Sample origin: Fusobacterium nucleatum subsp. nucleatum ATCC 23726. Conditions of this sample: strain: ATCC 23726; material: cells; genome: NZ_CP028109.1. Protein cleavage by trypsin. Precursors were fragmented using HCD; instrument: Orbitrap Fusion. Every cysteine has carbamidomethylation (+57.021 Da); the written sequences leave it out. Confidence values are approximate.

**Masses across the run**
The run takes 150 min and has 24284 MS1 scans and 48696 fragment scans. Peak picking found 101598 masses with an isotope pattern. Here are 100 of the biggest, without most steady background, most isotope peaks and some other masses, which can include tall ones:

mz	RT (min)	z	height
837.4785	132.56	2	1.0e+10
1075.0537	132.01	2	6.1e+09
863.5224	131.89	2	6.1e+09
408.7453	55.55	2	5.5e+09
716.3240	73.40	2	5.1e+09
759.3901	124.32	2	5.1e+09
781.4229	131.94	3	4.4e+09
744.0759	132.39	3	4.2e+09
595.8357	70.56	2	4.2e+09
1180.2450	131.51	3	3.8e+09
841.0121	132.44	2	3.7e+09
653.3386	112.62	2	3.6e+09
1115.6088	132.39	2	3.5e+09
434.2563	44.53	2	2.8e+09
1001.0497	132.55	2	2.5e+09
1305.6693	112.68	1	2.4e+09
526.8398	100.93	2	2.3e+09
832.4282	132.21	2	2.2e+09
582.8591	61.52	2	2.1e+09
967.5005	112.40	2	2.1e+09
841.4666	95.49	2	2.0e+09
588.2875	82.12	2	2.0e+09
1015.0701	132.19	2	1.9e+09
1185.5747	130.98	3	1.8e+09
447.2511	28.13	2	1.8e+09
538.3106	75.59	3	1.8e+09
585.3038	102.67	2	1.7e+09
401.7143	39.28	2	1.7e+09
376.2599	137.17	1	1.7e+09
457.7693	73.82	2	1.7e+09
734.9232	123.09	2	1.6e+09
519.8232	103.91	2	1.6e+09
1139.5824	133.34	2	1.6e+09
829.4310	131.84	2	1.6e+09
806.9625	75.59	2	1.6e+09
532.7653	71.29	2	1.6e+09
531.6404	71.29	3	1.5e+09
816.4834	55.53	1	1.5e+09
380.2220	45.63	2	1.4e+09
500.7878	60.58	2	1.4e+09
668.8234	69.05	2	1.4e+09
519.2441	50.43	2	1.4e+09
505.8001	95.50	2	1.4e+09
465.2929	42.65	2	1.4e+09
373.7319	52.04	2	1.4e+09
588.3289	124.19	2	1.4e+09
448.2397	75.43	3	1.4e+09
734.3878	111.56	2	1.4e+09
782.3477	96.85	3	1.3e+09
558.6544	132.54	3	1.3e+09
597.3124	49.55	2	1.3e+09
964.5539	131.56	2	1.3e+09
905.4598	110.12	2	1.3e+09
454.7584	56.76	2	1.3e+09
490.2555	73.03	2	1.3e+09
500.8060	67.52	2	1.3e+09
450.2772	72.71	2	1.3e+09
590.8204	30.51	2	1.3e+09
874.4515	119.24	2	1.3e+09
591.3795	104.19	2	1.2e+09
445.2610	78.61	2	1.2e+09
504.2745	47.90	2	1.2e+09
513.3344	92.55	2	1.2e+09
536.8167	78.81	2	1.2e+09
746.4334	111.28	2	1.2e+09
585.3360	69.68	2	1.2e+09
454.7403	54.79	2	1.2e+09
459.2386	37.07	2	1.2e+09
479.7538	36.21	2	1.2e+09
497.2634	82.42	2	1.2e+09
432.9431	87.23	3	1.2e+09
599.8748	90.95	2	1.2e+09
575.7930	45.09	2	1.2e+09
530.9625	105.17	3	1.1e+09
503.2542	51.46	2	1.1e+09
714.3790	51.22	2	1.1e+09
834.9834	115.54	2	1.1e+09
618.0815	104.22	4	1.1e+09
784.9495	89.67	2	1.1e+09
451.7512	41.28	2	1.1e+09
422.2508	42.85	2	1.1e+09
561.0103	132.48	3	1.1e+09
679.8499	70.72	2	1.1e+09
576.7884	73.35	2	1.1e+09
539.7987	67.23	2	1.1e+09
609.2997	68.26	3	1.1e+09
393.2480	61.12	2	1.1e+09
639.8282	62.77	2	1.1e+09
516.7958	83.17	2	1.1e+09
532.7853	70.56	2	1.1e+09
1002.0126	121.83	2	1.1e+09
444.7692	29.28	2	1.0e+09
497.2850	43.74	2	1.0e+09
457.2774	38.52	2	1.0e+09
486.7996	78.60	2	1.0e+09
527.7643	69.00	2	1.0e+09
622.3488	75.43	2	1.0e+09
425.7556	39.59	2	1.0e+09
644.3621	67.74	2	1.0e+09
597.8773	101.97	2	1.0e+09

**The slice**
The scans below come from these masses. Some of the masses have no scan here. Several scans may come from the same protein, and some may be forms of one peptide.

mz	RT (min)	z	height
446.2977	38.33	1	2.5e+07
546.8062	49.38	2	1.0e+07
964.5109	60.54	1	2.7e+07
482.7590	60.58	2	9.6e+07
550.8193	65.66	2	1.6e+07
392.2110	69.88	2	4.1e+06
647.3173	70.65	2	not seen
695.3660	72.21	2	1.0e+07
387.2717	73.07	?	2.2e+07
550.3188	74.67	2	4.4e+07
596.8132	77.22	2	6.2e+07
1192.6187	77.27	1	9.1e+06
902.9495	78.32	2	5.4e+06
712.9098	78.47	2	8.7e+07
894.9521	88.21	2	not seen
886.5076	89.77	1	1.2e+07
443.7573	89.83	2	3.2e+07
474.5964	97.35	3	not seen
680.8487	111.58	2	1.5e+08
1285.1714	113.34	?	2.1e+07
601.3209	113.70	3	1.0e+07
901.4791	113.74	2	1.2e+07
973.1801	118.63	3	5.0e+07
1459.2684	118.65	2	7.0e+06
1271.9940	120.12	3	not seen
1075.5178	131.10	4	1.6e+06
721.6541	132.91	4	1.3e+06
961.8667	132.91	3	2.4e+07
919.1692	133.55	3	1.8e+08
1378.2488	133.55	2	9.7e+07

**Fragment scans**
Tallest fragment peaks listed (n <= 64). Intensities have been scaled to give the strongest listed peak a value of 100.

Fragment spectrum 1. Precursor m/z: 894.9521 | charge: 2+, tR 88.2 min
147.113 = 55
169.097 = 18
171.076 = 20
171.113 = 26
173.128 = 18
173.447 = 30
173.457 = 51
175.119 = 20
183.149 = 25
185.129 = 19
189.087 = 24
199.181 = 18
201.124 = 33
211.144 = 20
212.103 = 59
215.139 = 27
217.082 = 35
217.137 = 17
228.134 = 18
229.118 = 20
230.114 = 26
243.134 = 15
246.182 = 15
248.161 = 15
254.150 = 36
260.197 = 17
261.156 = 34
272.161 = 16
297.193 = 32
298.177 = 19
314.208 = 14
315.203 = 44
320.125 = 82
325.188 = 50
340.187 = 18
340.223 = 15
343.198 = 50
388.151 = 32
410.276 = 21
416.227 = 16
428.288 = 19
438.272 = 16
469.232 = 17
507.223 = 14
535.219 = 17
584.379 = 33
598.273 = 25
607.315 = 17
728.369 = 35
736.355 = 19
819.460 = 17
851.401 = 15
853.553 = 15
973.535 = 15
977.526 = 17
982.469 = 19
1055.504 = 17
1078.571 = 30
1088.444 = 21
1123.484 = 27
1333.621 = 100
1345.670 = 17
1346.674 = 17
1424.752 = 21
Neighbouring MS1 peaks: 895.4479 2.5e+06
Interpretation: IGTALPLEEEETMEVK, high
Protein: Cell shape-determining protein MreB (ppx2, D5RB70)
Explained peaks: 147.11 y1 | 171.11 b2 | 212.10 int(GTA-H2O) | 230.11 int(GTA) | 246.18 y2 | 254.15 b3-H2O | 272.16 b3 | 315.20 a4 | 325.19 b4-H2O | 340.19 int(PLE) | 343.20 b4 | 438.27 b5-H2O | 469.23 int(PLEE) | 598.27 int(PLEEE) | 607.32 y5 | 736.36 y6 | 1123.48 y9 | 1333.62 y11

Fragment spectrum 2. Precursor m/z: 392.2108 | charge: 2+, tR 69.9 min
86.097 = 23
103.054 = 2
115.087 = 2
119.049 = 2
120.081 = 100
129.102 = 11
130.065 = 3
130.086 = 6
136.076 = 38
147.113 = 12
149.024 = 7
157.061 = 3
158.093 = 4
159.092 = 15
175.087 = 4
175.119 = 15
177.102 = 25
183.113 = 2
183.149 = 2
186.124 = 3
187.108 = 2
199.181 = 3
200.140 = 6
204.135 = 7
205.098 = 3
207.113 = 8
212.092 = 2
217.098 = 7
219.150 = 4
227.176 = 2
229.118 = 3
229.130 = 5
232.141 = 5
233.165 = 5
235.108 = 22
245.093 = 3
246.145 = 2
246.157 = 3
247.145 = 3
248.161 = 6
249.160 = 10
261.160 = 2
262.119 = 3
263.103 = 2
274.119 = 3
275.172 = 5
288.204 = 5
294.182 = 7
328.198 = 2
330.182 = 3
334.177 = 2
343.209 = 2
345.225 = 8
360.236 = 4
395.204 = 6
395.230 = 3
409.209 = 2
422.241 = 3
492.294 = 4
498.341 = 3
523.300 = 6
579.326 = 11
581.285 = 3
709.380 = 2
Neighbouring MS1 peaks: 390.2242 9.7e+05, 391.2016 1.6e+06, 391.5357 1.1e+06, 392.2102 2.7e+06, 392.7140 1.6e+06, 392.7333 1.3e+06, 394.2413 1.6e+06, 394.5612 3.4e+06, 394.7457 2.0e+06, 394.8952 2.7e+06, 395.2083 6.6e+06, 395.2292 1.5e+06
Interpretation: GFSFVAR, high
Protein: DUF1016 domain-containing protein (HMPREF0397_0487, D5RBA2)
Explained peaks: 120.08 imm. F | 158.09 y1-NH3 | 175.12 y1 | 177.10 a2 | 205.10 b2 | 229.13 y2-NH3 | 246.16 y2 | 274.12 b3-H2O | 328.20 y3-NH3 | 334.18 int(SFV) | 345.23 y3 | 492.29 y4 | 579.33 y5

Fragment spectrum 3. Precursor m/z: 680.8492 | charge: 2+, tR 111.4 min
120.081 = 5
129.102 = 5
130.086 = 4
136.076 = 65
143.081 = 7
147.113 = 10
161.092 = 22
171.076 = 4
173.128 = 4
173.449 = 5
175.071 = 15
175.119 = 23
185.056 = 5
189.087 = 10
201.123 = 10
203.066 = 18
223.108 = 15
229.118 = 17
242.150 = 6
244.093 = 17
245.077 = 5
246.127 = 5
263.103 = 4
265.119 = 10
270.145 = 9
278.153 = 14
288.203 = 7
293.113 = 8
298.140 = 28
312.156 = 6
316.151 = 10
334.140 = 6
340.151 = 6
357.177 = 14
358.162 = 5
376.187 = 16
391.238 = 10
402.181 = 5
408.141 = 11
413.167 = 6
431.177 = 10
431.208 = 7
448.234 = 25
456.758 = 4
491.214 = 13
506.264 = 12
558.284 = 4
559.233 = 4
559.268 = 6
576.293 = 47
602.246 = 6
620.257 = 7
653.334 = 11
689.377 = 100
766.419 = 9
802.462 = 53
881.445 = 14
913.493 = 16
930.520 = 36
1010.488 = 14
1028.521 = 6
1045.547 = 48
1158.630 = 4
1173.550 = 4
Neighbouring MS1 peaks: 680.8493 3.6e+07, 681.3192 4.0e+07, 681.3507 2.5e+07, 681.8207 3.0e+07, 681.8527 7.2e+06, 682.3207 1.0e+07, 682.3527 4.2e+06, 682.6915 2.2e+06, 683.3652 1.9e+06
Interpretation: DSLDQILQCIR, high
Protein: Cell shape-determining protein MreB (ppx2, D5RB70)
Explained peaks: 173.13 int(SL-CO) | 175.07 a2 | 175.12 y1 | 185.06 b2-H2O | 201.12 int(SL) | 203.07 b2 | 229.12 int(LD) | 242.15 int(QI) | 244.09 int(DQ) | 288.20 y2 | 298.14 b3-H2O | 316.15 b3 | 357.18 int(LDQ) | 402.18 int(LQC) | 413.17 b4-H2O | 431.18 b4 | 431.21 y3-NH3 | 448.23 y3 | 558.28 y4-H2O | 559.23 b5 | 559.27 y4-NH3 | 576.29 y4 | 689.38 y5 | 802.46 y6 | 913.49 y7-NH3 | 930.52 y7 | 1028.52 y8-NH3 | 1045.55 y8 | 1158.63 y9
Probable co-eluting peptide: TSYEDLFDIMK (2+), giving 147.11 y1 | 189.09 b2 | 278.15 y2 | 391.24 y3 | 506.26 y4 | 653.33 y5 | 766.42 y6 | 881.45 y7 | 1010.49 y8 | 1173.55 y9

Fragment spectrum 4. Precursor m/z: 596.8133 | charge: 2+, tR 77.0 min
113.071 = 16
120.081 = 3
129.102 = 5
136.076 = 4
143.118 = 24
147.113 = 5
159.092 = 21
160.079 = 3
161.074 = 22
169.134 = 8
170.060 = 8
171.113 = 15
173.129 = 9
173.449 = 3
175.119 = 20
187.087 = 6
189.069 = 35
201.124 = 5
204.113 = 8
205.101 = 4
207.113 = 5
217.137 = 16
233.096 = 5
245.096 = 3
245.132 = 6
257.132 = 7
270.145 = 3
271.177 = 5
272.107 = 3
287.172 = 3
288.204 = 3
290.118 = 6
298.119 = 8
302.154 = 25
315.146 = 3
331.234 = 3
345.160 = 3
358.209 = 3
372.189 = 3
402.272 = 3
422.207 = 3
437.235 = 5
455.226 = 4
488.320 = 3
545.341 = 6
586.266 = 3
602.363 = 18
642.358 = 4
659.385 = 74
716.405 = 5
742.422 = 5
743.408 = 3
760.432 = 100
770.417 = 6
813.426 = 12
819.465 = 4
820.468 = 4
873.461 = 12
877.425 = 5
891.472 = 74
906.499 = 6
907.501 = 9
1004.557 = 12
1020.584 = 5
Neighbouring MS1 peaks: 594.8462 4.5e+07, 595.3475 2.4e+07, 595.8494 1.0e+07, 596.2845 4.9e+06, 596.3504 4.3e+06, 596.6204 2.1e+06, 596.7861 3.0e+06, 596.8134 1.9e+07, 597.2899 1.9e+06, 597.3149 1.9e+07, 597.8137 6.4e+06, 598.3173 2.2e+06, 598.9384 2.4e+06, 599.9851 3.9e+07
Interpretation: GMIMTGGGSLIR, high
Protein: Cell shape-determining protein MreB (ppx2, D5RB70)
Explained peaks: 161.07 a2 | 173.13 int(SL-CO) | 175.12 y1 | 189.07 b2 | 201.12 int(SL) | 205.10 int(MT-CO) | 217.14 int(MI-CO) | 233.10 int(MT) | 245.13 int(MI) | 271.18 y2-NH3 | 272.11 int(MTG-H2O) | 288.20 y2 | 290.12 int(MTG) | 302.15 b3 | 437.24 y9-H2O²⁺ | 488.32 y4 | 545.34 y5 | 602.36 y6 | 642.36 y7-NH3 | 659.39 y7 | 742.42 y8-H2O | 743.41 y8-NH3 | 760.43 y8 | 873.46 y9-H2O | 891.47 y9 | 1004.56 y10

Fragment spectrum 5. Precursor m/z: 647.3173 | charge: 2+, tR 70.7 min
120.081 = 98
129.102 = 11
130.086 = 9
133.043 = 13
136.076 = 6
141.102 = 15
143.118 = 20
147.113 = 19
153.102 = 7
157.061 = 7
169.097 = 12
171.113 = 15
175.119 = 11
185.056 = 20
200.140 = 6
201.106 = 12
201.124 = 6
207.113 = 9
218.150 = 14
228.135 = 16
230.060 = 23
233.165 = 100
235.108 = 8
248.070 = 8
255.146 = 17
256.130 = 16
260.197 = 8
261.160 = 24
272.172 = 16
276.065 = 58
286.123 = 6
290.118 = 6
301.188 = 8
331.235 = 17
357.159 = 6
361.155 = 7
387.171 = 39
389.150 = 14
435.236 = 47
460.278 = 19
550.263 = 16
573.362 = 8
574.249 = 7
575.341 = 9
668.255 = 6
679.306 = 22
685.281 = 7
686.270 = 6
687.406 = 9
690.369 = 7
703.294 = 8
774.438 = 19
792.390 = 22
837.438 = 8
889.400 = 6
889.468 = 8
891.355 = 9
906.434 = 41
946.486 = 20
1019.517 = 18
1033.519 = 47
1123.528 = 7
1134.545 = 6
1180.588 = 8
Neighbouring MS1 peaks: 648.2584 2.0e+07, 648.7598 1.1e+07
Interpretation: VAGNN(+0.98)FDSDIIK, low; else VAGN(+0.98)NFDSDIIK, low
Protein: Cell shape-determining protein MreB (ppx2, D5RB70)
Explained peaks, assuming the first: 120.08 imm. F | 129.10 y1-H2O | 130.09 y1-NH3 | 143.12 a2 | 147.11 y1 | 153.10 b2-H2O | 171.11 b2 | 200.14 a3 | 228.14 b3 | 260.20 y2 | 575.34 y5 | 690.37 y6 | 837.44 y7 | 1123.53 y10

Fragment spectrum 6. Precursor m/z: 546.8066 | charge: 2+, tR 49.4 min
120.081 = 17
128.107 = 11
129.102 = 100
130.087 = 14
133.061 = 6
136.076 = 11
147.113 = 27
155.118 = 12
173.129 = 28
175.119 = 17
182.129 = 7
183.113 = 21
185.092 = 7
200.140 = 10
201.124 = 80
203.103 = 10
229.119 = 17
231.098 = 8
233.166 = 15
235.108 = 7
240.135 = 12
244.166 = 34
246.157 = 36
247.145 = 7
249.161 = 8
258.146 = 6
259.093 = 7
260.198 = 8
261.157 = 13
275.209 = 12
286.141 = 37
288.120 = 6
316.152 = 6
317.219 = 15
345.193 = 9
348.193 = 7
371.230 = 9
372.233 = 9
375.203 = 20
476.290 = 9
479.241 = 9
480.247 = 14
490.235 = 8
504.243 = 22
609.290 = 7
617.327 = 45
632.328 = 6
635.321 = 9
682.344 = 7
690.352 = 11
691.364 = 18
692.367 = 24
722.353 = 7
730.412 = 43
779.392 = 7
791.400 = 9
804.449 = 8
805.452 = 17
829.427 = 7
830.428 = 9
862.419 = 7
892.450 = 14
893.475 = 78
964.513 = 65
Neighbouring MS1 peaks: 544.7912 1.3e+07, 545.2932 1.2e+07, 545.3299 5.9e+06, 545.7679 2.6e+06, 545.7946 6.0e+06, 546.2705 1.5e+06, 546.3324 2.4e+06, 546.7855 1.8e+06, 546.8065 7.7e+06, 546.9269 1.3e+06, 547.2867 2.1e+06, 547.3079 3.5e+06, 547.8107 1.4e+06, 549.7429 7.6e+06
Interpretation: KAYLIEEAR, high
Protein: Cell shape-determining protein MreB (ppx2, D5RB70)
Explained peaks: 136.08 imm. Y | 175.12 y1 | 182.13 b2-H2O | 183.11 b2-NH3 | 200.14 b2 | 246.16 y2 | 345.19 b3-H2O | 348.19 int(AYL) | 375.20 y3 | 476.29 b4 | 504.24 y4 | 617.33 y5 | 730.41 y6 | 830.43 b7-NH3 | 893.48 y7 | 964.51 y8

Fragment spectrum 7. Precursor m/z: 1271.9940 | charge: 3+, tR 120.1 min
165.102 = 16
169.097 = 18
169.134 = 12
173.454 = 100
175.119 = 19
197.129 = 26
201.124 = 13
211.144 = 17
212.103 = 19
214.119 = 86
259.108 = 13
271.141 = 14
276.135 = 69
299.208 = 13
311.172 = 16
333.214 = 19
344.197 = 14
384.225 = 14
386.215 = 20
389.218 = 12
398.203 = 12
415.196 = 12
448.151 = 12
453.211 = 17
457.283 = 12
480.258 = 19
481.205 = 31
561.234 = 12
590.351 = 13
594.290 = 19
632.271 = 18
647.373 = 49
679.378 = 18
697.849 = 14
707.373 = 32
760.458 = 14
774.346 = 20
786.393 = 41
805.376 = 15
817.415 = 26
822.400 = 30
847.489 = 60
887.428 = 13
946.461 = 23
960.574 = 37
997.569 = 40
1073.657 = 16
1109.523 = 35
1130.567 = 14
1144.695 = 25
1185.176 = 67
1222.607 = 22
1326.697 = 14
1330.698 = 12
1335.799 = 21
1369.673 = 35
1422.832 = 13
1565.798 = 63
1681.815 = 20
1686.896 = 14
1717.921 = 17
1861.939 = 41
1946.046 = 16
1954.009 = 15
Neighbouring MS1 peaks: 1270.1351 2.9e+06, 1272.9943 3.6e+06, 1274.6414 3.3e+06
Interpretation: unknown

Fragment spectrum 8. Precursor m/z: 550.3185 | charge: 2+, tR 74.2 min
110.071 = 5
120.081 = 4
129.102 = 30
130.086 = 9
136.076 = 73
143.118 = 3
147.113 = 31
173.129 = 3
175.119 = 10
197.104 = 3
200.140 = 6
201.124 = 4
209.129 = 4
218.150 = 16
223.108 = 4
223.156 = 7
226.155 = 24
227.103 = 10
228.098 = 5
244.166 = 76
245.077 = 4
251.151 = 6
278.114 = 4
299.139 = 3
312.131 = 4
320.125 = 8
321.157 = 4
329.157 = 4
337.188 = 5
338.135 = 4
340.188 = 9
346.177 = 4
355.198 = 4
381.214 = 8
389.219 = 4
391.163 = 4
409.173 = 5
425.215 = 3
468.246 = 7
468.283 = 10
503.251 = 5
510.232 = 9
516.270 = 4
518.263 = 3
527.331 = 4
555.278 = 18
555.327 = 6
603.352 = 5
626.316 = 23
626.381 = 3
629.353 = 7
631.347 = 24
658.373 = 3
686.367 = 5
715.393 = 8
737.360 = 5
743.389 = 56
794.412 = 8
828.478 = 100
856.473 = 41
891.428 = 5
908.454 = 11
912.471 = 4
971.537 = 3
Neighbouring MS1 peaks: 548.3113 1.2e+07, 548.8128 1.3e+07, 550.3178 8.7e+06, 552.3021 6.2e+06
Interpretation: GRDLLMGLPK, high
Protein: Cell shape-determining protein MreB (ppx2, D5RB70)
Explained peaks: 129.10 y1-H2O | 130.09 y1-NH3 | 147.11 y1 | 197.10 b2-NH3 | 244.17 y2 | 312.13 b3-NH3 | 329.16 b3 | 425.22 b4-NH3 | 527.33 a5 | 555.33 b5 | 658.37 a6 | 686.37 b6 | 715.39 a7 | 743.39 b7 | 828.48 a8 | 856.47 b8
Probable co-eluting peptide: KPEIYYNIASSYAK (3+), giving 218.15 y2 | 226.16 b2 | 355.20 b3 | 381.21 y3 | 468.25 y4 | 468.28 b4 | 555.28 y5 | 626.32 y6 | 631.35 b5 | 794.41 b6 | 908.45 b7

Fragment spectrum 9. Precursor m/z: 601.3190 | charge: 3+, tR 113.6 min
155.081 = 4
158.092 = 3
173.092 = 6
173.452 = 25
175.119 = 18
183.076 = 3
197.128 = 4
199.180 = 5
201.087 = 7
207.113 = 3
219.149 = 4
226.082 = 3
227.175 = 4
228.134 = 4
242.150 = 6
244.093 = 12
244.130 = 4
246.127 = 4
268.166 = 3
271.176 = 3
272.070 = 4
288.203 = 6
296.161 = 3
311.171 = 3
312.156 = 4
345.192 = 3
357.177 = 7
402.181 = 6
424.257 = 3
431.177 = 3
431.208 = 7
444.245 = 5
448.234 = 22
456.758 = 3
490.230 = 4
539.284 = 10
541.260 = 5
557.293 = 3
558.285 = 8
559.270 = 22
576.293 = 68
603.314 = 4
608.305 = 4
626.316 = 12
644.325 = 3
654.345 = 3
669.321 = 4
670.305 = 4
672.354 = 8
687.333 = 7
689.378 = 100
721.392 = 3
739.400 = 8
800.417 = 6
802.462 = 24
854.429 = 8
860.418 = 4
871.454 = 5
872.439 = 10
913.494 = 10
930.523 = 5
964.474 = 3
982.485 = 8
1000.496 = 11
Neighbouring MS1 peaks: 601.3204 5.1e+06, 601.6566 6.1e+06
Against scan 3, this peptide measures about 441.25 Da heavier. Recurring here: scan 3's y1, y2, y3, y4, y5, y6 and y7. Moved by the same mass: scan 3's b2 to 644.33 (b6 here), b4 to 872.44 (b8 here), b5 to 1000.50 (b9 here).
Interpretation: EAIKDSLDQILQCIR, high
Protein: Cell shape-determining protein MreB (ppx2, D5RB70)
Explained peaks: 158.09 y1-NH3 | 173.09 a2 | 175.12 y1 | 183.08 b2-H2O | 199.18 int(IL-CO) | 201.09 b2 | 227.18 int(IL) | 242.15 int(QI) | 244.09 int(DQ) | 244.13 int(KD) | 271.18 y2-NH3 | 288.20 y2 | 296.16 b3-H2O | 345.19 y5²⁺ | 357.18 int(LDQ) | 402.18 int(LQC) | 424.26 b4-H2O | 431.18 int(DSLD) | 431.21 y3-NH3 | 444.25 int(IKDS) | 448.23 y3 | 539.28 b5-H2O | 557.29 b5 | 558.29 y4-H2O | 559.27 y4-NH3 | 576.29 y4 | 626.32 b6-H2O | 644.33 b6 | 672.35 y5-NH3 | 689.38 y5 | 739.40 b7-H2O | 802.46 y6 | 854.43 b8-H2O | 872.44 b8 | 913.49 y7-NH3 | 930.52 y7 | 982.49 b9-H2O | 1000.50 b9

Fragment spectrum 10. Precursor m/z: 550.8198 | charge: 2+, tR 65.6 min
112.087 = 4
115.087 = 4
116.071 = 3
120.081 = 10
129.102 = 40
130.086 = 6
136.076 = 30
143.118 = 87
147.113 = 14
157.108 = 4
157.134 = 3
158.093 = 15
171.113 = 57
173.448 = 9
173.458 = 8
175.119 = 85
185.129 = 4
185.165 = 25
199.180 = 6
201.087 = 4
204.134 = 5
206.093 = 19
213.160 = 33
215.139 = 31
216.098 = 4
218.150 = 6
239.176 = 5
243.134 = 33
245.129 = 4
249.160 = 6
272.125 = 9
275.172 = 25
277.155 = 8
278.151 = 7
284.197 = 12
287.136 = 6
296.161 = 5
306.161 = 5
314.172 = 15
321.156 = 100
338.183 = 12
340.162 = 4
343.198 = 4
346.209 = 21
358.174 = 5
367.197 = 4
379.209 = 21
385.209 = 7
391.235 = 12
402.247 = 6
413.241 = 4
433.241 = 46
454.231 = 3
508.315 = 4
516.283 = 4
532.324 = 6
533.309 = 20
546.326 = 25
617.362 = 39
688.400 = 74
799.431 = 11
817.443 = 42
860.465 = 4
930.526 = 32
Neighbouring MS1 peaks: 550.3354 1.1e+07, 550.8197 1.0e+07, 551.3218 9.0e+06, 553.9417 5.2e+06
Interpretation: AVLEAAISAGAK, high
Protein: Cell shape-determining protein MreB (ppx2, D5RB70)
Explained peaks: 129.10 y1-H2O | 130.09 y1-NH3 | 143.12 a2 | 147.11 y1 | 157.13 int(AI-CO) | 171.11 b2 | 185.13 int(AI) | 185.17 int(VL-CO) | 201.09 int(EA) | 213.16 int(VL) | 215.14 int(LE-CO) | 216.10 int(SAG) | 218.15 y2 | 243.13 int(LE) | 272.13 int(EAA) | 275.17 y3 | 284.20 b3 | 287.14 int(SAGA) | 296.16 int(LEA-H2O) | 314.17 int(LEA) | 343.20 int(AAIS) | 346.21 y4 | 385.21 int(LEAA) | 413.24 b4 | 433.24 y5 | 546.33 y6 | 617.36 y7 | 688.40 y8 | 799.43 y9-H2O | 817.44 y9 | 930.53 y10

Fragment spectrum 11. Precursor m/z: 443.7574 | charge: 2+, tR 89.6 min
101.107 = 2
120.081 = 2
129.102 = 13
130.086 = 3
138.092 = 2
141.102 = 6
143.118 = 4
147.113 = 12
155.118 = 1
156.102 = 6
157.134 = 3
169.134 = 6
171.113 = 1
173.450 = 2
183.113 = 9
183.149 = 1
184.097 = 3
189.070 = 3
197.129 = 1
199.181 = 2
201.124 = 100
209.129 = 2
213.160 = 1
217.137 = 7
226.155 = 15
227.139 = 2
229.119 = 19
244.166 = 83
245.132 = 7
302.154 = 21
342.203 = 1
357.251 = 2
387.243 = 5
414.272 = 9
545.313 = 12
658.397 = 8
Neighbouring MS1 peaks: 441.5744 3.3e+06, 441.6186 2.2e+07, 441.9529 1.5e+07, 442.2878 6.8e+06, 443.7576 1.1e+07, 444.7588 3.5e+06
Against scan 8, this peptide measures about 213.12 Da lighter. Recurring here: that scan's y1 and y2. Moved by the same mass: scan 8's b5 to 342.20 (b3 here).
Interpretation: DLLMGLPK, high
Protein: Cell shape-determining protein MreB (ppx2, D5RB70)
Explained peaks: 101.11 imm. K | 129.10 y1-H2O | 130.09 y1-NH3 | 143.12 int(GL-CO) | 147.11 y1 | 171.11 int(GL) | 189.07 int(MG) | 201.12 a2 | 217.14 int(LM-CO) | 226.16 y2-H2O | 227.14 y2-NH3 | 229.12 b2 | 244.17 y2 | 245.13 int(LM) | 302.15 int(LMG) | 342.20 b3 | 357.25 y3 | 414.27 y4 | 545.31 y5 | 658.40 y6

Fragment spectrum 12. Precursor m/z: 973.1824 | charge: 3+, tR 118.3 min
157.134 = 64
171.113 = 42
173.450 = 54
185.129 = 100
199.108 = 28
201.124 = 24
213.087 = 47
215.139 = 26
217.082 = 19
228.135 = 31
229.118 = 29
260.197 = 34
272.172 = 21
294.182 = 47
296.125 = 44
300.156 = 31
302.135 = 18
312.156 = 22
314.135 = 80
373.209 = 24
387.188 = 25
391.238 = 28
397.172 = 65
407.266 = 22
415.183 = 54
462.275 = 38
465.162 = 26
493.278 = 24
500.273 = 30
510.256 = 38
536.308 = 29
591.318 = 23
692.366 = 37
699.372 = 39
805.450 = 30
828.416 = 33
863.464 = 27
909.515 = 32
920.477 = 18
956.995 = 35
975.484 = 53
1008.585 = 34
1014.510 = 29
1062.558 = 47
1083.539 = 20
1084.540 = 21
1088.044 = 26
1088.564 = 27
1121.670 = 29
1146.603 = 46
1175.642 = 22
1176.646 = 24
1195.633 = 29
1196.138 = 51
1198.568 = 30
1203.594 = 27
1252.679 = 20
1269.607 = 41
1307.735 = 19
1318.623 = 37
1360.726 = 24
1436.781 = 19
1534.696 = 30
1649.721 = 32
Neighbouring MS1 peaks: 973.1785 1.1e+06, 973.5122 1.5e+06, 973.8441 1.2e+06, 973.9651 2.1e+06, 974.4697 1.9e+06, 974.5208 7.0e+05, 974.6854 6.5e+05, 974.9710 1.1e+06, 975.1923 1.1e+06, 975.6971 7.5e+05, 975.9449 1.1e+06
Interpretation: TPDTIVAVRPLSEGVIADYDITEAMIK, high
Protein: Cell shape-determining protein MreB (ppx2, D5RB70)
Explained peaks: 171.11 a2 | 199.11 b2 | 260.20 y2 | 296.13 b3-H2O | 300.16 int(IAD) | 302.14 int(TEA) | 314.14 b3 | 387.19 a4 | 391.24 y3 | 397.17 b4-H2O | 415.18 b4 | 462.28 y4 | 465.16 int(ADYD) | 510.26 b5-H2O | 591.32 y5 | 692.37 y6 | 805.45 y7 | 920.48 y8 | 1083.54 y9 | 1084.54 y9 isotope | 1195.63 y22²⁺ | 1196.14 y22²⁺ isotope | 1198.57 y10 | 1269.61 y11 | 1436.78 b14

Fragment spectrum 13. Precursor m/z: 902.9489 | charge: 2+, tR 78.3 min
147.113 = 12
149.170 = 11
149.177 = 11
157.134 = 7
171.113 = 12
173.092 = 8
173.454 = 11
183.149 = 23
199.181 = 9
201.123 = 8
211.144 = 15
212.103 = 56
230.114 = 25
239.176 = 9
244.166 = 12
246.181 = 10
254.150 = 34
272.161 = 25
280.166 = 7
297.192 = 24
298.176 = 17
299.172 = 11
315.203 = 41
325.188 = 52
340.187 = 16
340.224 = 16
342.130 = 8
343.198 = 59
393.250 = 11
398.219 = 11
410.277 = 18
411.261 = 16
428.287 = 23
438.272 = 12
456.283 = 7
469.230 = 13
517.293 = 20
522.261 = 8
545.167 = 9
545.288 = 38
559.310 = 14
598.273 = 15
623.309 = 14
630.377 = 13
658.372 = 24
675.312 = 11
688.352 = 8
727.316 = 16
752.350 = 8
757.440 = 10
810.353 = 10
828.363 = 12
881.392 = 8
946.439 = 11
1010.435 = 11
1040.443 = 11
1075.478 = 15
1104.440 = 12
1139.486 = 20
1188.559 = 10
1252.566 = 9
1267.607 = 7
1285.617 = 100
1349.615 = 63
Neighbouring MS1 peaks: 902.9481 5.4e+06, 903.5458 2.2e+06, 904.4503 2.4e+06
Against scan 1, this peptide measures about 15.99 Da heavier. Recurring here: scan 1's b2, b3, b4, y1 and y2. Shifted by that mass: that scan's y5 to 623.31, y6 to 752.35, y9 to 1139.49, y11 to 1349.62.
Interpretation: IGTALPLEEEETM(+15.99)EVK, high
Protein: Cell shape-determining protein MreB (ppx2, D5RB70)
Explained peaks: 147.11 y1 | 171.11 b2 | 212.10 int(GTA-H2O) | 230.11 int(GTA) | 244.17 a3 | 246.18 y2 | 254.15 b3-H2O | 272.16 b3 | 315.20 a4 | 325.19 b4-H2O | 340.19 int(PLE) | 343.20 b4 | 428.29 a5 | 438.27 b5-H2O | 456.28 b5 | 469.23 int(PLEE) | 522.26 y4 | 559.31 y5-CH4SO | 598.27 int(PLEEE) | 623.31 y5 | 675.31 y11²⁺ | 688.35 y6-CH4SO | 727.32 int(PLEEEE) | 752.35 y6 | 881.39 y7 | 946.44 y8-CH4SO | 1010.44 y8 | 1075.48 y9-CH4SO | 1139.49 y9 | 1188.56 y10-CH4SO | 1252.57 y10 | 1285.62 y11-CH4SO | 1349.62 y11

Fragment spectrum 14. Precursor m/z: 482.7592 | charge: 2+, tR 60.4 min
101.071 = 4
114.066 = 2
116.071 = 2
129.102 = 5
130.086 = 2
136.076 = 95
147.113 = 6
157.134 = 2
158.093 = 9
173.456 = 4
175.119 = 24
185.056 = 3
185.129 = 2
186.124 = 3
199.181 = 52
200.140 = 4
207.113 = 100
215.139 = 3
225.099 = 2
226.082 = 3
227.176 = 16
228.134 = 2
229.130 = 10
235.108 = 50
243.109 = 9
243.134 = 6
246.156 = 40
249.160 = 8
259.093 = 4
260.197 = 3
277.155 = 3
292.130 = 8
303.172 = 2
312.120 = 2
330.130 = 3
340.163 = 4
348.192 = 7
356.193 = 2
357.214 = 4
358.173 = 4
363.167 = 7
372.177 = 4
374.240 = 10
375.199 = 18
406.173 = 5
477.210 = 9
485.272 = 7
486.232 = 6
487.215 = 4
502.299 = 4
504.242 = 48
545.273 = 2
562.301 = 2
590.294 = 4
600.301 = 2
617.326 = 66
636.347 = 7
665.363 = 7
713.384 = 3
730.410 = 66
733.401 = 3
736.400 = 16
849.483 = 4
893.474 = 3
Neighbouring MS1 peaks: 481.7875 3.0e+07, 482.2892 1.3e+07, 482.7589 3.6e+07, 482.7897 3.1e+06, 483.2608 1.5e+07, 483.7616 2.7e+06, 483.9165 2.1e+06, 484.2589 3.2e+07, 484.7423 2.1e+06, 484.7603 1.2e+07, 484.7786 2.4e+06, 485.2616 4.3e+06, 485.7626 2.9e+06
Against scan 6, the neutral mass is about 128.09 Da lighter. Recurring here: that scan's y1, y2, y3, y4, y5, y6 and y7. Shifted by that mass: that scan's b4 to 348.19 (b3 here).
Interpretation: AYLIEEAR, high
Protein: Cell shape-determining protein MreB (ppx2, D5RB70)
Explained peaks: 136.08 imm. Y | 158.09 y1-NH3 | 175.12 y1 | 207.11 a2 | 215.14 int(IE-CO) | 229.13 y2-NH3 | 235.11 b2 | 243.13 int(IE) | 246.16 y2 | 249.16 int(YL-CO) | 259.09 int(EE) | 277.16 int(YL) | 312.12 int(EEA-H2O) | 330.13 int(EEA) | 348.19 b3 | 358.17 y3-NH3 | 372.18 int(IEE) | 375.20 y3 | 486.23 y4-H2O | 487.22 y4-NH3 | 504.24 y4 | 600.30 y5-NH3 | 617.33 y5 | 713.38 y6-NH3 | 730.41 y6 | 893.47 y7
Probable co-eluting peptide: ILAYQNIK (2+), giving 147.11 y1 | 227.18 b2 | 260.20 y2 | 374.24 y3 | 502.30 y4 | 665.36 y5 | 736.40 y6 | 849.48 y7

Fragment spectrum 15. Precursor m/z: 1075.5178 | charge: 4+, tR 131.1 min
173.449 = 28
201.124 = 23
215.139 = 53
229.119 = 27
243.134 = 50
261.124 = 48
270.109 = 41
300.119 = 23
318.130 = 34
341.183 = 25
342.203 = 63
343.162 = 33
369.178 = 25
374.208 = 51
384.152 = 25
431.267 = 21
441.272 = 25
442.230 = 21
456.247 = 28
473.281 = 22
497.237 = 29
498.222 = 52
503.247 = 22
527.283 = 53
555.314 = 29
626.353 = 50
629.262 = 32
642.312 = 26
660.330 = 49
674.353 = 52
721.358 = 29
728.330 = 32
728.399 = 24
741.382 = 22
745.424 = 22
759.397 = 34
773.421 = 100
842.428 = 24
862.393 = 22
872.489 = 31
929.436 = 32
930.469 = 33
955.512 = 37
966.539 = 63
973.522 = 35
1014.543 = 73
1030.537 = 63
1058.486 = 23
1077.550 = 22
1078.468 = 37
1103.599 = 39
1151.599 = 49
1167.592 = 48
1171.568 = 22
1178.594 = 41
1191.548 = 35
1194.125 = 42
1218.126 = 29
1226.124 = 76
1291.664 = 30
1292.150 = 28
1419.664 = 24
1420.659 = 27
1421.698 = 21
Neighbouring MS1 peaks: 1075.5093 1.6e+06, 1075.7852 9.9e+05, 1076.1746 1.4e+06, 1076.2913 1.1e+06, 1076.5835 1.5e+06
Interpretation: not identified

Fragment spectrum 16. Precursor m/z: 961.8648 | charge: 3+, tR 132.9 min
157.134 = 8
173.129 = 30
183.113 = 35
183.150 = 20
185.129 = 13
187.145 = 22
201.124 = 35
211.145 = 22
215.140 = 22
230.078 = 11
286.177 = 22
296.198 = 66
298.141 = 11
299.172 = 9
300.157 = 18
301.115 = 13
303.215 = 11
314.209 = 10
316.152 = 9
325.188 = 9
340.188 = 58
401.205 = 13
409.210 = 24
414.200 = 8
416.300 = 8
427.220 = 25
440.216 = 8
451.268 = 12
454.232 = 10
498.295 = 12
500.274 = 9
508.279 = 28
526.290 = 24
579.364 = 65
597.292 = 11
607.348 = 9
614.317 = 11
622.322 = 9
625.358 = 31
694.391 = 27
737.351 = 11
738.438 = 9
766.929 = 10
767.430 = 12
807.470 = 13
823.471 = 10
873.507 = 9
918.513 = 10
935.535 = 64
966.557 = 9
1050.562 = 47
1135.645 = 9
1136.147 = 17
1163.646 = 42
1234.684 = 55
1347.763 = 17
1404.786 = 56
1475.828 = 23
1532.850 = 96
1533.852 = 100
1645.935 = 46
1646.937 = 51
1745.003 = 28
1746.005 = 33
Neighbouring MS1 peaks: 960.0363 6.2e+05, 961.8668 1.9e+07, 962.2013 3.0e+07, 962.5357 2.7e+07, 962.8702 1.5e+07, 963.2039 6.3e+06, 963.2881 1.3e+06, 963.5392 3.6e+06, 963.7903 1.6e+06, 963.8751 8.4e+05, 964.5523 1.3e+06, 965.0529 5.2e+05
Interpretation: VTLADNPLESVVIGAGLALDQIDYLRK, high
Protein: Cell shape-determining protein MreB (ppx2, D5RB70)
Explained peaks: 157.13 int(LA-CO) | 173.13 a2 | 183.11 b2-H2O | 183.15 int(PL-CO) | 185.13 int(LA) | 187.15 int(TL-CO) | 201.12 b2 | 211.15 int(PL) | 215.14 int(TL) | 230.08 int(DN) | 286.18 int(TLA) | 296.20 b3-H2O | 298.14 int(ESV-H2O) | 299.17 int(IGAG) | 300.16 int(LAD) | 301.12 int(ADN) | 303.22 y2 | 314.21 b3 | 316.15 int(ESV) | 325.19 int(NPL) | 340.19 int(PLE) | 401.21 int(TLAD) | 414.20 int(LADN) | 416.30 y3 | 427.22 int(PLES) | 440.22 int(DNPL) | 454.23 int(NPLE) | 500.27 b5 | 526.29 int(PLESV) | 579.36 y4 | 597.29 b6-NH3 | 614.32 b6 | 625.36 int(PLESVV) | 694.39 y5 | 766.93 y14²⁺ | 767.43 y14²⁺ isotope | 807.47 y6 | 823.47 y15²⁺ | 918.51 y7-NH3 | 935.54 y7 | 1050.56 y8 | 1135.65 y21²⁺ | 1136.15 y21²⁺ isotope | 1163.65 y9 | 1234.68 y10 | 1347.76 y11 | 1404.79 y12 | 1475.83 y13 | 1532.85 y14 | 1533.85 y14 isotope | 1645.94 y15 | 1646.94 y15 isotope | 1745.00 y16 | 1746.01 y16 isotope

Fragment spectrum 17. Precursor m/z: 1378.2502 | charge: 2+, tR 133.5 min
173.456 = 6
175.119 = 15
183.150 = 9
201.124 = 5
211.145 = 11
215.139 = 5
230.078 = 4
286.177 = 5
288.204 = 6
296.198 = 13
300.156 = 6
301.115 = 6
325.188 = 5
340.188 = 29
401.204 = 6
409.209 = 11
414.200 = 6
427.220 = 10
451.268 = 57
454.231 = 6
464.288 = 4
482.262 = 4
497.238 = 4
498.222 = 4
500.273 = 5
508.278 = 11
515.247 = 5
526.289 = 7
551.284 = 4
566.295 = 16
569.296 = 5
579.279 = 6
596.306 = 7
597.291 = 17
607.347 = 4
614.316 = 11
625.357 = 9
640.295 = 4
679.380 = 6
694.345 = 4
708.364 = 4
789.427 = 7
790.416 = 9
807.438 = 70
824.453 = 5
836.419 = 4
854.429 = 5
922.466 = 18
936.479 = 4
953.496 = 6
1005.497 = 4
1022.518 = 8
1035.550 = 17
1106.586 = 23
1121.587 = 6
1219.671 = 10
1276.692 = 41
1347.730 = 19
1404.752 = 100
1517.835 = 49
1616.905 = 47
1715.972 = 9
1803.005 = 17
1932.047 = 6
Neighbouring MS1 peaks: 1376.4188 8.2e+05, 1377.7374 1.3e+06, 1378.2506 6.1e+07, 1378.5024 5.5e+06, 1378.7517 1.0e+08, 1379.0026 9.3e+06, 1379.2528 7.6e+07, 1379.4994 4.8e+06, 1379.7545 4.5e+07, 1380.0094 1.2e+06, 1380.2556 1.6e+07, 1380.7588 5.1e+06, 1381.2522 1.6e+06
Compared with scan 16, the neutral mass is about 128.09 Da lighter. The peaks in common include that scan's b2, b5 and b6. Shifted by that mass: that scan's y4 to 451.27 (y3 here), y5 to 566.30 (y4 here), y6 to 679.38 (y5 here), y7 to 807.44 (y6 here), y8 to 922.47 (y7 here).
Interpretation: VTLADNPLESVVIGAGLALDQIDYLR, high
Protein: Cell shape-determining protein MreB (ppx2, D5RB70)
Explained peaks: 175.12 y1 | 183.15 int(PL-CO) | 201.12 b2 | 211.15 int(PL) | 215.14 int(TL) | 230.08 int(DN) | 286.18 int(TLA) | 288.20 y2 | 296.20 b3-H2O | 300.16 int(LAD) | 301.12 int(ADN) | 325.19 int(NPL) | 340.19 int(PLE) | 401.20 int(TLAD) | 414.20 int(LADN) | 427.22 int(PLES) | 451.27 y3 | 454.23 int(NPLE) | 482.26 b5-H2O | 500.27 b5 | 526.29 int(PLESV) | 566.30 y4 | 596.31 b6-H2O | 597.29 b6-NH3 | 614.32 b6 | 625.36 int(PLESVV) | 679.38 y5 | 694.35 b7-NH3 | 789.43 y6-H2O | 790.42 y6-NH3 | 807.44 y6 | 824.45 b8 | 922.47 y7 | 953.50 b9 | 1022.52 b10-H2O | 1035.55 y8 | 1106.59 y9 | 1121.59 b11-H2O | 1219.67 y10 | 1276.69 y11 | 1347.73 y12 | 1404.75 y13 | 1517.84 y14 | 1616.91 y15 | 1715.97 y16 | 1803.01 y17 | 1932.05 y18

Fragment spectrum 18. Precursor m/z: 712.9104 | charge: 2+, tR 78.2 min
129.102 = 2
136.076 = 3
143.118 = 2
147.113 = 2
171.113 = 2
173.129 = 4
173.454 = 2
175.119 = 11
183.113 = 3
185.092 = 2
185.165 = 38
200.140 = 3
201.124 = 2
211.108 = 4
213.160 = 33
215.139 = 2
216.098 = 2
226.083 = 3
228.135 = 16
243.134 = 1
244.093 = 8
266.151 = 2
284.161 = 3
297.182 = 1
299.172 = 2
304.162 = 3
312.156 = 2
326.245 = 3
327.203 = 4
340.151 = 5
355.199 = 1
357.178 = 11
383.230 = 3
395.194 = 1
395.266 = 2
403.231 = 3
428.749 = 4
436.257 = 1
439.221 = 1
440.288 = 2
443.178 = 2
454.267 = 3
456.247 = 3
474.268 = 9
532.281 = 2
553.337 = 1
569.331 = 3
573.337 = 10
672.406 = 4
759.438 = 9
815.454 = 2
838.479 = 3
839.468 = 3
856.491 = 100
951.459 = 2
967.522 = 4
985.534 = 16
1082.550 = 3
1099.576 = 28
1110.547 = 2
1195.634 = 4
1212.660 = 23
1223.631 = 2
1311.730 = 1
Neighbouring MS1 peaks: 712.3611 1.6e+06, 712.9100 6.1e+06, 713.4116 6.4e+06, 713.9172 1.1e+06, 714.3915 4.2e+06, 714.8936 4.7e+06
Interpretation: IVLNEPSVVAVER, high
Protein: Cell shape-determining protein MreB (ppx2, D5RB70)
Explained peaks: 143.12 int(VA-CO) | 171.11 int(VA) | 175.12 y1 | 185.09 int(PS) | 185.17 a2 | 200.14 int(LN-CO) | 213.16 b2 | 216.10 int(NE-CO) | 226.08 int(NE-H2O) | 228.14 int(LN) | 244.09 int(NE) | 266.15 int(PSV-H2O) | 284.16 int(PSV) | 304.16 y2 | 326.25 b3 | 327.20 int(VLN) | 357.18 int(LNE) | 383.23 int(PSVV) | 403.23 y3 | 428.75 y8²⁺ | 440.29 b4 | 454.27 int(PSVVA) | 456.25 int(VLNE) | 474.27 y4 | 553.34 int(PSVVAV) | 569.33 b5 | 573.34 y5 | 672.41 y6 | 759.44 y7 | 838.48 y8-H2O | 839.47 y8-NH3 | 856.49 y8 | 967.52 y9-H2O | 985.53 y9 | 1082.55 y10-NH3 | 1099.58 y10 | 1195.63 y11-NH3 | 1212.66 y11 | 1311.73 y12

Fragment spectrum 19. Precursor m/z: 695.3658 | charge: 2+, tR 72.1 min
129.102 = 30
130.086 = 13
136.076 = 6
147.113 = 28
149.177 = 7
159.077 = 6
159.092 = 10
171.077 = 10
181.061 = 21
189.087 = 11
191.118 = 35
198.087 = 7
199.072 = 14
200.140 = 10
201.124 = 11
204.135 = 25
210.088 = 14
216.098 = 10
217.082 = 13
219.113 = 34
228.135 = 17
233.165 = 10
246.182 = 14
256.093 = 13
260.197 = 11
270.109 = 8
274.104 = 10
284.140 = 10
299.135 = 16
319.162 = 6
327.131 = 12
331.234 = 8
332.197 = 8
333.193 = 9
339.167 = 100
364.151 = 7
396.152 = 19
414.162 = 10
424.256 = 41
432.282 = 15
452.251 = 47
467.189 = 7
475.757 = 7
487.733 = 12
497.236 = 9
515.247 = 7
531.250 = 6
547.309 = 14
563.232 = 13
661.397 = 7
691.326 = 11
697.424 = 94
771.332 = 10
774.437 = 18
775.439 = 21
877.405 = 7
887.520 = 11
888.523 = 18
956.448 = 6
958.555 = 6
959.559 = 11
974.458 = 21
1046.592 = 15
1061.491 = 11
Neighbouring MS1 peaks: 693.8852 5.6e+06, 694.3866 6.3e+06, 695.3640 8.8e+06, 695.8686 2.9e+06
Interpretation: ESGASAINIDTAIK, high
Protein: Transport energizing protein, ExbD/TolR family (HMPREF0397_1029, D5RCU4)
Explained peaks: 129.10 y1-H2O | 130.09 y1-NH3 | 147.11 y1 | 189.09 a2 | 199.07 b2-H2O | 217.08 b2 | 256.09 b3-H2O | 260.20 y2 | 274.10 b3 | 327.13 b4-H2O | 331.23 y3 | 414.16 b5-H2O | 432.28 y4 | 547.31 y5 | 774.44 y7 | 887.52 y8 | 958.56 y9

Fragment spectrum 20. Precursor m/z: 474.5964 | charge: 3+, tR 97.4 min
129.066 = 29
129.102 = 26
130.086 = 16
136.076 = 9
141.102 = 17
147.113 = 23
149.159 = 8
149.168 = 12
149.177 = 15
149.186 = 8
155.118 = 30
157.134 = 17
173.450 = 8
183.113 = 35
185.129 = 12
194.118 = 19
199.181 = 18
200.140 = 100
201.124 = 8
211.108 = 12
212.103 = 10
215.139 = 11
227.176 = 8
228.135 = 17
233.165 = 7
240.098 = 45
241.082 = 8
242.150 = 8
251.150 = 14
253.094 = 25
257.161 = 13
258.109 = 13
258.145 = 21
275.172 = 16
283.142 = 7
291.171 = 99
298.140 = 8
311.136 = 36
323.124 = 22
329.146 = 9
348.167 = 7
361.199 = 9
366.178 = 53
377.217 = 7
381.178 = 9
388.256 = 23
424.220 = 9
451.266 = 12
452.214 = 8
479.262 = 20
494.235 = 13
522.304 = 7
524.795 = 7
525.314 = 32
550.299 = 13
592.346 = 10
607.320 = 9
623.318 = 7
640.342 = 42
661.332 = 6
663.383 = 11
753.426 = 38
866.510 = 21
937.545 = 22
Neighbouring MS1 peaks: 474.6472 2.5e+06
Interpretation: NLEQALIDHLQK, high
Protein: DUF1016 domain-containing protein (HMPREF0397_0487, D5RBA2)
Explained peaks: 129.10 y1-H2O | 130.09 y1-NH3 | 147.11 y1 | 200.14 a2 | 211.11 b2-NH3 | 228.14 b2 | 257.16 y2-H2O | 258.15 y2-NH3 | 275.17 y2 | 311.14 int(EQA-H2O) | 329.15 int(EQA) | 366.18 int(IDH) | 377.22 y6²⁺ | 388.26 y3 | 479.26 int(LIDH) | 494.24 int(DHLQ) | 524.80 y9-NH3²⁺ | 525.31 y4 | 623.32 y5-NH3 | 640.34 y5 | 753.43 y6 | 866.51 y7 | 937.55 y8

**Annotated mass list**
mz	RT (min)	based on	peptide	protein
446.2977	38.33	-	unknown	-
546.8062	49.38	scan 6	KAYLIEEAR	ppx2
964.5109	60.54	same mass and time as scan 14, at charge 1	AYLIEEAR	ppx2
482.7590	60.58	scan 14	AYLIEEAR	ppx2
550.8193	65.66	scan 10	AVLEAAISAGAK	ppx2
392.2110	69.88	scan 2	GFSFVAR	DUF1016 domain-containing protein (D5RBA2)
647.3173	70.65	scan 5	VAGNN(+0.98)FDSDIIK (site uncertain)	ppx2
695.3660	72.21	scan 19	ESGASAINIDTAIK	Transport energizing protein, ExbD/TolR family (D5RCU4)
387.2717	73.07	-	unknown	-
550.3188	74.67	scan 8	GRDLLMGLPK	ppx2
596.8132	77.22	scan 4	GMIMTGGGSLIR	ppx2
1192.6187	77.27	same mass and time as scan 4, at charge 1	GMIMTGGGSLIR	ppx2
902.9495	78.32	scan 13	IGTALPLEEEETM(+15.99)EVK	ppx2
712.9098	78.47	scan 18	IVLNEPSVVAVER	ppx2
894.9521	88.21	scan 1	IGTALPLEEEETMEVK	ppx2
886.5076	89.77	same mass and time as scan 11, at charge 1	DLLMGLPK	ppx2
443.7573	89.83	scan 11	DLLMGLPK	ppx2
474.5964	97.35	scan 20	NLEQALIDHLQK	DUF1016 domain-containing protein (D5RBA2)
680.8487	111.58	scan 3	DSLDQILQCIR	ppx2
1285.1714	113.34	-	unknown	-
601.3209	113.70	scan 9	EAIKDSLDQILQCIR	ppx2
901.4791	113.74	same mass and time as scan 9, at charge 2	EAIKDSLDQILQCIR	ppx2
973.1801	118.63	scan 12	TPDTIVAVRPLSEGVIADYDITEAMIK	ppx2
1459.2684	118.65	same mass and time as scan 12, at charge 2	TPDTIVAVRPLSEGVIADYDITEAMIK	ppx2
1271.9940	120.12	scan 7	unknown	-
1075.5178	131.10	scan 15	unknown	-
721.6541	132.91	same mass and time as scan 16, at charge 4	VTLADNPLESVVIGAGLALDQIDYLRK	ppx2
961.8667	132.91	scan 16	VTLADNPLESVVIGAGLALDQIDYLRK	ppx2
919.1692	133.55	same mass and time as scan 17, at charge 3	VTLADNPLESVVIGAGLALDQIDYLR	ppx2
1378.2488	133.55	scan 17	VTLADNPLESVVIGAGLALDQIDYLR	ppx2

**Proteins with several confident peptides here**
- Scans 1, 3, 4, 5, 6, 8, 9, 10, 11, 12, 13, 14, 16, 17 and 18: 14 peptides of Cell shape-determining protein MreB (ppx2, D5RB70). These scans cover residues 31-43, 62-88, 120-140, 184-195, 217-242, 253-267, 285-296 and 310-336 of its 342 residues.
- Scans 2 and 20: 2 peptides of DUF1016 domain-containing protein (HMPREF0397_0487, D5RBA2). These scans cover residues 193-204 and 212-218 of its 341 residues.